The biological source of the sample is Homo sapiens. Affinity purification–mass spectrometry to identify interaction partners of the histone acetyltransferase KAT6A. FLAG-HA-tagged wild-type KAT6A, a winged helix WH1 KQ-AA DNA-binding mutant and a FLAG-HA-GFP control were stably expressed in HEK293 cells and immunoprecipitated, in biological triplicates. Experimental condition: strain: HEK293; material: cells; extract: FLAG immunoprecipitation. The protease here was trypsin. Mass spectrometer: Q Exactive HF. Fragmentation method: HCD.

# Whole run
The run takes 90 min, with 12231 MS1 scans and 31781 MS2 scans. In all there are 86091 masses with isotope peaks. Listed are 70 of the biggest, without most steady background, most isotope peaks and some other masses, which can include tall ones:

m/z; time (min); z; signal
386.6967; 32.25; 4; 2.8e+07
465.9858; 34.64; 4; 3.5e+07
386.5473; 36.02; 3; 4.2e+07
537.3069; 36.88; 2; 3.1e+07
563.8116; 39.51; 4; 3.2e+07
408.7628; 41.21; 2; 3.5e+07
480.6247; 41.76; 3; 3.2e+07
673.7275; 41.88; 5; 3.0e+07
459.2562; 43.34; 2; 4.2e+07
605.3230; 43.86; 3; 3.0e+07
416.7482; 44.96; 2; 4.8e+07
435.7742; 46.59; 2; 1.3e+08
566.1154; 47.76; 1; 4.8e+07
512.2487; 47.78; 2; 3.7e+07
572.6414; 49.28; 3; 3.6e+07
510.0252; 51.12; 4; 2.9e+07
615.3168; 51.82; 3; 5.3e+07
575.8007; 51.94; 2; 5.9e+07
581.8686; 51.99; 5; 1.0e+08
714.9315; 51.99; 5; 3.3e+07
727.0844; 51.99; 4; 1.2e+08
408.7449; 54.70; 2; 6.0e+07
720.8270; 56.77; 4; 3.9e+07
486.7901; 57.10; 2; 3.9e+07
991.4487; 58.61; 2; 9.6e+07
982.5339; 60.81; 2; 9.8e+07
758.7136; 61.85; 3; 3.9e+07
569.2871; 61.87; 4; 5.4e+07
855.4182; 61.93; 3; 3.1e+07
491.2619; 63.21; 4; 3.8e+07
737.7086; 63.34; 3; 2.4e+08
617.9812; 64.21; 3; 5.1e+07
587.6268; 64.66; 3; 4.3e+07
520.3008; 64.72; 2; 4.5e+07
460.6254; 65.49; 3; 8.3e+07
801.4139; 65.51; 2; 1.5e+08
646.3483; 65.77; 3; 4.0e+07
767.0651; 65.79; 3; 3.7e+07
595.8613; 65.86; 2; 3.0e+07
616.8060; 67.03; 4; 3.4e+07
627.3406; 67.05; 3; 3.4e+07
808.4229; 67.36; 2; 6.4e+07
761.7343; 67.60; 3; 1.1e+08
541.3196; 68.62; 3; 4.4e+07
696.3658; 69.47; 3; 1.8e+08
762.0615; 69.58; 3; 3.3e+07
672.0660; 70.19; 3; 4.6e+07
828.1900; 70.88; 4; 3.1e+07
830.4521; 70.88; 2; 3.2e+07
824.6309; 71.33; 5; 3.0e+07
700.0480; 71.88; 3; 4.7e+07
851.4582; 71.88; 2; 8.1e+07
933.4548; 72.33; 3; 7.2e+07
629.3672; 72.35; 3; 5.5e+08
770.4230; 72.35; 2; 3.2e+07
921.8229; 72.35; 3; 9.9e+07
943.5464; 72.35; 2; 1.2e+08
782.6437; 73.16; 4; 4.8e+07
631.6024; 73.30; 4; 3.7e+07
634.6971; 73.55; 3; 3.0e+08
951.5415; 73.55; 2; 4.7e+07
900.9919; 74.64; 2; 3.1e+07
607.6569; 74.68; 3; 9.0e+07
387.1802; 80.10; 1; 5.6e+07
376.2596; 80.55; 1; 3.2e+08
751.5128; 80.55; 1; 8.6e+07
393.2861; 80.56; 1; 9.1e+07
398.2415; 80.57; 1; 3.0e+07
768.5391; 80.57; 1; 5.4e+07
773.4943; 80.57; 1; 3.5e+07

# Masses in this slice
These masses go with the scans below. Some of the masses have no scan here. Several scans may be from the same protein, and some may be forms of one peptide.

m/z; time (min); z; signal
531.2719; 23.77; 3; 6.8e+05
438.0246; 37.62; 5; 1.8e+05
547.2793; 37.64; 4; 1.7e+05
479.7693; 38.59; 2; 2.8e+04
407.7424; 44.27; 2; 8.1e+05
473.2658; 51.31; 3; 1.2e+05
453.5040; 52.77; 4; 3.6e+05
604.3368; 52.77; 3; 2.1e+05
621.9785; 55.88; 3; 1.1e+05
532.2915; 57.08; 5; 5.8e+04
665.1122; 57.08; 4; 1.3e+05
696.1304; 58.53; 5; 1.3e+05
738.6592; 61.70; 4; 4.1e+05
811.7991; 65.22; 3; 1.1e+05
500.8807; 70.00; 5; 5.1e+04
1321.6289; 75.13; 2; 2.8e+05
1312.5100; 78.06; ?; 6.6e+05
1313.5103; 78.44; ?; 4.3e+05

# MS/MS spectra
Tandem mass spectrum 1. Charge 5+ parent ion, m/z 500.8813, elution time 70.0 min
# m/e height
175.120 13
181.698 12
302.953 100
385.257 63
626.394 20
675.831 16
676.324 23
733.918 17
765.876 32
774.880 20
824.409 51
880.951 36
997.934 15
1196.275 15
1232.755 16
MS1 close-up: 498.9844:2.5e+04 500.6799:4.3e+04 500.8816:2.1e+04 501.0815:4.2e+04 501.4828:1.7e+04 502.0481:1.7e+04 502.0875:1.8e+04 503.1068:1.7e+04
What each peak is: 385.257 = y3 | 824.409 = b13^2 | 880.951 = b14^2 | 765.876 = b12-H2O^2 | 774.880 = b12^2 | 626.394 = y6 | 675.831 = b10^2 | 175.120 = y1
Likeliest peptide: AHRDWYHRIDPTVLLGALPLR picked at isotope +1 [0.90]
From: Phosphatidylglycerophosphatase and protein-tyrosine phosphatase 1 (PTPMT1, Q8WUK0)

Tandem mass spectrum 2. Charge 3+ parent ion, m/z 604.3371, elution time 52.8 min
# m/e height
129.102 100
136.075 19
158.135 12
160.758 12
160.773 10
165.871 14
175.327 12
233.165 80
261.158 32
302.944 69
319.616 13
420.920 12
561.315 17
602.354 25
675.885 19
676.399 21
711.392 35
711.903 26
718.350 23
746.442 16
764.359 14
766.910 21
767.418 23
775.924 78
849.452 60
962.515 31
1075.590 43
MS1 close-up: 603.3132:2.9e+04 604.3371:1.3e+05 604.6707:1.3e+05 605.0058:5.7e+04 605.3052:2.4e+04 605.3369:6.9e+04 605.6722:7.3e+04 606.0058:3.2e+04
What each peak is: 129.102 = y1-H2O | 233.165 = a2 | 775.924 = y13^2 | 849.452 = y14^2 | 1075.590 = y9 | 711.392 = y12^2 | 261.158 = b2 | 962.515 = y8 | 602.354 = y10^2 | 767.418 = y13-NH3^2 | 766.910 = y13-H2O^2 | 675.885 = y11^2 | 746.442 = y6
Likeliest peptide: IFEAFKLTDDVKKEK [0.99]
From: Splicing factor 3B subunit 2 (SF3B2, Q13435)

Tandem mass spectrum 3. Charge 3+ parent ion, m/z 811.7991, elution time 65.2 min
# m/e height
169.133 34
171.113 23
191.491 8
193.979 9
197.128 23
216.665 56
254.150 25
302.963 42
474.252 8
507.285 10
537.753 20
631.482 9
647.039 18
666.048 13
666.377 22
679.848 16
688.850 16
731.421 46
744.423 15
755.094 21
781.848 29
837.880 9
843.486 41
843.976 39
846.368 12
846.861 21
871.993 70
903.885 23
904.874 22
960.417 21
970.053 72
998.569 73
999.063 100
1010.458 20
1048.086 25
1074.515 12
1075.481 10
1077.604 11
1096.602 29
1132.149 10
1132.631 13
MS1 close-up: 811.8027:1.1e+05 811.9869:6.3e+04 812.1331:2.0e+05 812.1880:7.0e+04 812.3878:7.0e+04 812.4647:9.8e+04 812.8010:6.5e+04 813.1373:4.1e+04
What each peak is: 999.063 = y20^2 13C | 998.569 = y20^2 | 970.053 = y19^2 | 871.993 = y17^2 | 731.421 = y22^3 | 843.486 = y16^2 | 1096.602 = y22^2 | 1048.086 = y21^2 | 254.150 = int. PVG | 171.113 = b2 | 755.094 = y23^3 | 744.423 = y14^2 | 1077.604 = y10 | 1132.149 = y23^2
Likeliest peptide: VAAPVGPVGPTPTVLPMGAPVPRPR [0.90]
From: Splicing factor 3B subunit 2 (SF3B2, Q13435)

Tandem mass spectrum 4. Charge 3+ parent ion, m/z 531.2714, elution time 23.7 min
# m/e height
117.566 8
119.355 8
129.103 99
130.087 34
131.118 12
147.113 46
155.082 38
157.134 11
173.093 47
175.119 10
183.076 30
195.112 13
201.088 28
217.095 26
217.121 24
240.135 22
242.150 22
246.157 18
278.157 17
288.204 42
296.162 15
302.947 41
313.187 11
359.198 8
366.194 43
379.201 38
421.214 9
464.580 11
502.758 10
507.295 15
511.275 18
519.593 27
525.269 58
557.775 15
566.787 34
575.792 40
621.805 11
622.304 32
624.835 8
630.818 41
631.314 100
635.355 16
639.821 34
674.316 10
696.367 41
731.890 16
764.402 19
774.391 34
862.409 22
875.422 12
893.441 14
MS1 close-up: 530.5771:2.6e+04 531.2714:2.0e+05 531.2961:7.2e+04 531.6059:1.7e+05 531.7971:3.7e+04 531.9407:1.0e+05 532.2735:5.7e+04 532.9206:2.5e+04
What each peak is: 631.314 = y10-NH3^2 | 129.103 = y1-H2O | 525.269 = precursor-H2O^3 | 173.093 = a2 | 147.113 = y1 | 696.367 = y11^2 | 630.818 = y10-H2O^2 | 575.792 = y9^2 | 379.201 = y3 | 639.821 = y10^2 | 130.087 = y1-NH3 | 566.787 = y9-H2O^2 | 183.076 = b2-H2O | 201.088 = b2 | 242.150 = int. LQ | 764.402 = y6 | 511.275 = y8^2 | 278.157 = y2 | 635.355 = y5 | 731.890 = y12^2 | 507.295 = y4 | 296.162 = b3-H2O | 893.441 = y7 | 875.422 = y7-H2O | 464.580 = y11^3 | 313.187 = int. ALQ | 502.758 = y8-NH3^2
Likeliest peptide: EALQEKEEQKTMK [0.99]
From: Splicing factor 3B subunit 2 (SF3B2, Q13435)

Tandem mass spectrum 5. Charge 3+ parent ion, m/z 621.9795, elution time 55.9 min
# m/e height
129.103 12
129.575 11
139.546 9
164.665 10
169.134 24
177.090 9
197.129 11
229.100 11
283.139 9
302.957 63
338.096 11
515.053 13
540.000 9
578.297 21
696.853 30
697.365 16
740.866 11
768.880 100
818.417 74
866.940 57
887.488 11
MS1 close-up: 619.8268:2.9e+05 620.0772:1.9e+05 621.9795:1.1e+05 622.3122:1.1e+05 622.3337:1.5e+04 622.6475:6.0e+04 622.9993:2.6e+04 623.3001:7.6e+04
What each peak is: 768.880 = y13^2 | 818.417 = y14^2 | 866.940 = y15^2 | 696.853 = y11^2 | 169.134 = int. PV-CO | 578.297 = y15^3 | 197.129 = int. PV | 229.100 = b2
Likeliest peptide: MPVGSPLLRDNVC[Carbamidomethyl]YSR [0.90]
From: Large ribosomal subunit protein mL66 (MRPS18A, Q9NVS2)

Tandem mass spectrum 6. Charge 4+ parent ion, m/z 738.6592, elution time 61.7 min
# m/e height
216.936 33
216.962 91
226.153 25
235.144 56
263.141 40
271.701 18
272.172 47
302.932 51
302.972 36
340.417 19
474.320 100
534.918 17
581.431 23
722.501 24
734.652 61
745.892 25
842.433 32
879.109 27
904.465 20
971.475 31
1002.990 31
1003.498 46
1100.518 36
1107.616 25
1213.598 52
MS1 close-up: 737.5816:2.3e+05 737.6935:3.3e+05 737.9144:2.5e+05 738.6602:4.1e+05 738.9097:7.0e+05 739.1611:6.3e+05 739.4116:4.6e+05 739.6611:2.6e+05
What each peak is: 474.320 = y8^2 | 1003.498 = b18^2 13C | 1002.990 = b18^2 | 1107.616 = b10 | 722.501 = y6
Likeliest peptide: QLVARPDVVEMHDVTAQDPKLLVHLK [0.60]
From: Splicing factor 3B subunit 2 (SF3B2, Q13435), if the peptide is right

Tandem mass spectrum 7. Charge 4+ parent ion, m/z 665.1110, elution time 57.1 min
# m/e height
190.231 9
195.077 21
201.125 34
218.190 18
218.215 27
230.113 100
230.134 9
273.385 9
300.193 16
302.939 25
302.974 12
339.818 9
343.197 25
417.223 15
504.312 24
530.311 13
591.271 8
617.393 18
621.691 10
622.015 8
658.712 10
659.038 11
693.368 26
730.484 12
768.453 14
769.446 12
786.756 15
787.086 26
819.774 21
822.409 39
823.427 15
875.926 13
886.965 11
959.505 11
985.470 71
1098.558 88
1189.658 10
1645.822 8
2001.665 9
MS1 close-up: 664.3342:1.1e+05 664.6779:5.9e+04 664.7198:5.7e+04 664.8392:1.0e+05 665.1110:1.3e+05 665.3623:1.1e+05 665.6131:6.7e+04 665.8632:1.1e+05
What each peak is: 201.125 = b2 | 787.086 = y22^3 13C | 504.312 = y5 | 819.774 = y23^3 | 617.393 = y6 | 300.193 = b3 | 786.756 = y22^3 | 730.484 = y7 | 886.965 = y16^2
Likeliest peptide: SLVLAEKGSPEDKDSEIELLTAGKK [0.90]
From: Midasin (MDN1, Q9NU22)

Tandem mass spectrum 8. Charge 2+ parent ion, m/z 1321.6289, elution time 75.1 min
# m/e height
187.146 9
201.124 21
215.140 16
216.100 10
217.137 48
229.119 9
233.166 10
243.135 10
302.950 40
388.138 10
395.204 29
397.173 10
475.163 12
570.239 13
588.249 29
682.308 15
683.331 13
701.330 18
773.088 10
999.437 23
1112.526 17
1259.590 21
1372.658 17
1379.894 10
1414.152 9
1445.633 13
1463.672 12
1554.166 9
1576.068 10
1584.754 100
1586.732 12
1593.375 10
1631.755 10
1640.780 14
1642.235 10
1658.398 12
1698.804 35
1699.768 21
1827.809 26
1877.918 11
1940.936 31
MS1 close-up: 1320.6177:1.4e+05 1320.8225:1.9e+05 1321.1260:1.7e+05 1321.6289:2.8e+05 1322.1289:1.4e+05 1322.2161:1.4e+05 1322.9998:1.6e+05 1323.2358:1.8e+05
What each peak is: no ion series assigned
Likeliest peptide: none found

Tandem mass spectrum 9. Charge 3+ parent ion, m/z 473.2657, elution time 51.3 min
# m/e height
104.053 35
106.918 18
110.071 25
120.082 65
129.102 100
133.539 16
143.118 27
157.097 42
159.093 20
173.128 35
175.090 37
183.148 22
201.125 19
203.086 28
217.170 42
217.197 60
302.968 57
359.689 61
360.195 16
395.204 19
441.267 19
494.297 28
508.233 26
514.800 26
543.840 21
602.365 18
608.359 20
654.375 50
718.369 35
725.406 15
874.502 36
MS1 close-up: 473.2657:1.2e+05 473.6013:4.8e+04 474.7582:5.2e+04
What each peak is: 175.090 = a2 | 874.502 = y8 | 104.053 = Imm-M | 203.086 = b2 | 494.297 = y9^2 | 543.840 = y10^2 | 608.359 = y11^2 | 602.365 = y5
Likeliest peptide: MAEVIGSKLNISR [0.90]
From: Midasin (MDN1, Q9NU22)

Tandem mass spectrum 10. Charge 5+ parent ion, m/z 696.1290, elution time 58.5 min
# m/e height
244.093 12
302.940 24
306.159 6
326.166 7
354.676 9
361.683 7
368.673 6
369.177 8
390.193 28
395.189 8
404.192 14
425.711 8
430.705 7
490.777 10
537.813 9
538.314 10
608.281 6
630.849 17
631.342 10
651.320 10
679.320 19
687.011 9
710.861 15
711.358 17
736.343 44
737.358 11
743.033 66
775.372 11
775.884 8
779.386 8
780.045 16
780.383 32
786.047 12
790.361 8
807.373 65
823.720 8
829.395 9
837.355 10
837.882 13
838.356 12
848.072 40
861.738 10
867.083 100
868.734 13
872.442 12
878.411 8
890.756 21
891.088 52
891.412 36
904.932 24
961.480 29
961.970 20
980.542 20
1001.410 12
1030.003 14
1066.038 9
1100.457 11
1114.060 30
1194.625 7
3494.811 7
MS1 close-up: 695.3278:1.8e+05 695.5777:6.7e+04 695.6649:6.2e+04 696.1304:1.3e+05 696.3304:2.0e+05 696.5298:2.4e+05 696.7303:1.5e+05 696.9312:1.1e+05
What each peak is: 867.083 = y24^3 | 743.033 = y20^3 | 807.373 = b9 | 891.088 = y25^3 13C | 736.343 = b8 | 848.072 = y23^3 | 1114.060 = y20^2 | 961.480 = y17^2 | 904.932 = y16^2 | 890.756 = y25^3 | 679.320 = b7 | 630.849 = y12^2 | 711.358 = y13^2 13C | 710.861 = y13^2 | 404.192 = b9^2 | 1030.003 = y18^2 | 786.047 = y21^3 | 244.093 = int. GGE | 775.372 = y14^2 | 1100.457 = b22-NH3^2 | 538.314 = y10^2 13C | 651.320 = a7 | 687.011 = y18^3 | 537.813 = y10^2 | 878.411 = b10 | 779.386 = a9 | 790.361 = b9-NH3 | 395.189 = b9-H2O^2 | 430.705 = b10-H2O^2 | 368.673 = b8^2 | 306.159 = int. PAH
Likeliest peptide: AQHGDGLGAAGGEEPAHIC[Carbamidomethyl]VEC[Carbamidomethyl]GEGFVQGAALRR [0.90]
From: Zinc finger protein 787 (ZNF787, Q6DD87)

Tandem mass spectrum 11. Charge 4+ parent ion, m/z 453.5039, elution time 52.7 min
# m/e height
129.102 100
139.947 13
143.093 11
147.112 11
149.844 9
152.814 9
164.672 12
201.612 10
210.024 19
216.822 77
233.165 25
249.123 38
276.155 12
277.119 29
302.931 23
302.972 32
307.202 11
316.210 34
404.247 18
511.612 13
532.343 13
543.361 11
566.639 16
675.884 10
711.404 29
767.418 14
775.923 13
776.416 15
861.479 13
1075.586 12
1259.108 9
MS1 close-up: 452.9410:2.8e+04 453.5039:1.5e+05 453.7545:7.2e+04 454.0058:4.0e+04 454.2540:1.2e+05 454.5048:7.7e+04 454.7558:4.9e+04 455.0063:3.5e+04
The same neutral mass as scan 2, in a different charge state and at about the same time. Shared peaks include scan 2's y9, y11^2, y12^2 and y13^2.
What each peak is: 129.102 = y1-H2O | 316.210 = y5^2 | 711.404 = y12^2 | 233.165 = a2 | 404.247 = y3 | 566.639 = y14^3 | 775.923 = y13^2 | 532.343 = y4 | 276.155 = y2 | 1075.586 = y9 | 307.202 = y5-H2O^2 | 147.112 = y1 | 675.884 = y11^2
Likeliest peptide: IFEAFKLTDDVKKEK [0.99]
From: Splicing factor 3B subunit 2 (SF3B2, Q13435)

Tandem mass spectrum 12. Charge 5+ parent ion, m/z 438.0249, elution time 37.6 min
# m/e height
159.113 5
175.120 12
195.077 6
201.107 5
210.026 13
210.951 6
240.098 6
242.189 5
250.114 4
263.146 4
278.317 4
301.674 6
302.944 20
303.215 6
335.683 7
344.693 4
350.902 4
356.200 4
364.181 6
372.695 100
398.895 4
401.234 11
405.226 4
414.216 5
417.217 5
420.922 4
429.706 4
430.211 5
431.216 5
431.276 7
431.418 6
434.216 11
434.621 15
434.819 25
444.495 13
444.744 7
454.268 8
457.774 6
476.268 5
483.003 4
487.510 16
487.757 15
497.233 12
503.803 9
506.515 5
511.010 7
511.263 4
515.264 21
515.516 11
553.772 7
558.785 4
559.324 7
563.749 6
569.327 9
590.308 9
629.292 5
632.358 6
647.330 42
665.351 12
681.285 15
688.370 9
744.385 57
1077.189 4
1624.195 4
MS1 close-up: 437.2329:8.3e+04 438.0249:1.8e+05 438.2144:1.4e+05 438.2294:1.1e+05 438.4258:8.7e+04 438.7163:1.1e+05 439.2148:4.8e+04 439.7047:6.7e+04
What each peak is: 434.819 = precursor-NH3^5 13C | 434.621 = precursor-NH3^5 | 175.120 = y1 | 401.234 = y6^2 | 688.370 = y5 | 335.683 = y5-H2O^2 | 559.324 = y4 | 431.276 = y3 | 563.749 = b10-NH3^2 | 457.774 = y7^2 | 240.098 = b2 | 303.215 = y2 | 430.211 = b8-H2O^2 | 344.693 = y5^2
Likeliest peptide: [Gln->pyro-Glu]-QQGDHSLKEHELLEQQKR [0.90]
From: Splicing factor 3B subunit 2 (SF3B2, Q13435)

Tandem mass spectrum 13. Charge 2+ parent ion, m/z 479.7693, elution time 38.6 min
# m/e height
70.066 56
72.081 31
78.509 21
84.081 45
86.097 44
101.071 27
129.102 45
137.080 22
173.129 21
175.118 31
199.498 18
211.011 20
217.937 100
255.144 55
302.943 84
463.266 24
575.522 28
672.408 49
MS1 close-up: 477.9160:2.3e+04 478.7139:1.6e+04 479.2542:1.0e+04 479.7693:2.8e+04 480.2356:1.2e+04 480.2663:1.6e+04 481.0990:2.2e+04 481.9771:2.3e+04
What each peak is: no ion series assigned
Likeliest peptide: not identified

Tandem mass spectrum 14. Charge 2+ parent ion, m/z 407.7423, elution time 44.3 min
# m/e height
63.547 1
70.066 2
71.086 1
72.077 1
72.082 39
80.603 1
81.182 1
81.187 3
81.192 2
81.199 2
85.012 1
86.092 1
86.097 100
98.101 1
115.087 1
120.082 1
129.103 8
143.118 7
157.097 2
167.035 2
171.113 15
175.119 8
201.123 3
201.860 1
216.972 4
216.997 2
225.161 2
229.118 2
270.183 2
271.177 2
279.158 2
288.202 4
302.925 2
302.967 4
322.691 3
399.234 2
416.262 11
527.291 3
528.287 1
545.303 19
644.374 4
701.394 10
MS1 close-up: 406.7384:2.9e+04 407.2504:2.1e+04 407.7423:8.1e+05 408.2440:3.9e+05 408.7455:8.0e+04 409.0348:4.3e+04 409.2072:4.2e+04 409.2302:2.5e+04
What each peak is: 86.097 = Imm-L/I | 72.082 = Imm-V | 545.303 = y4 | 171.113 = b2 | 416.262 = y3 | 701.394 = y6 | 175.119 = y1 | 129.103 = int. GV-CO | 143.118 = a2 | 644.374 = y5 | 288.202 = y2 | 201.123 = int. VE-CO | 322.691 = y5^2 | 527.291 = b5 | 229.118 = int. VE | 157.097 = int. GV | 270.183 = b3 | 399.234 = precursor-NH3^2 | 271.177 = y2-NH3
Likeliest peptide: LGVEQLR [0.99]
From: Phosphatidylglycerophosphatase and protein-tyrosine phosphatase 1 (PTPMT1, Q8WUK0) (or a close relative)

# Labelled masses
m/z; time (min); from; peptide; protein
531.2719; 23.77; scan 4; EALQEKEEQKTMK; SF3B2
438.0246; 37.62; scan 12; [Gln->pyro-Glu]-QQGDHSLKEHELLEQQKR; SF3B2
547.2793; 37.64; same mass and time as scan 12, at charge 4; [Gln->pyro-Glu]-QQGDHSLKEHELLEQQKR; SF3B2
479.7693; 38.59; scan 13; unknown; -
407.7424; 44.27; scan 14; LGVEQLR; PTPMT1 (or a close relative)
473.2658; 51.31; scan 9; MAEVIGSKLNISR; MDN1
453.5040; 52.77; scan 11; IFEAFKLTDDVKKEK; SF3B2
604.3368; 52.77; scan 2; IFEAFKLTDDVKKEK; SF3B2
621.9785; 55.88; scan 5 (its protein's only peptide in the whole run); MPVGSPLLRDNVC[Carbamidomethyl]YSR; MRPS18A (rests on one peptide)
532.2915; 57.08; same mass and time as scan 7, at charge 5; SLVLAEKGSPEDKDSEIELLTAGKK; MDN1
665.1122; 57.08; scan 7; SLVLAEKGSPEDKDSEIELLTAGKK; MDN1
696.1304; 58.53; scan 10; AQHGDGLGAAGGEEPAHIC[Carbamidomethyl]VEC[Carbamidomethyl]GEGFVQGAALRR; ZNF787
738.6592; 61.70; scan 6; QLVARPDVVEMHDVTAQDPKLLVHLK (uncertain); SF3B2, if the peptide is right
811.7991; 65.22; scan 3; VAAPVGPVGPTPTVLPMGAPVPRPR; SF3B2
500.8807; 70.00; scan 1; AHRDWYHRIDPTVLLGALPLR picked at isotope +1; PTPMT1
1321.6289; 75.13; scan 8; unknown; -
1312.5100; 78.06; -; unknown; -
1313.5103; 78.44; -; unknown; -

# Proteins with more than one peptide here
- Scans 1 and 14: 2 peptides of Phosphatidylglycerophosphatase and protein-tyrosine phosphatase 1 (PTPMT1, Q8WUK0). These scans cover residues 33-53 and 90-96 of its 201 residues. 1 of the peptides could also come from a close relative.
- Scans 2, 3, 4, 11 and 12: 4 peptides of Splicing factor 3B subunit 2 (SF3B2, Q13435). These scans cover residues 166-183, 223-247, 389-403 and 538-550 of its 895 residues. Scan 6 may belong here too.
- Scans 7 and 9: 2 peptides of Midasin (MDN1, Q9NU22). These scans cover residues 593-605 and 1490-1514 of its 5596 residues.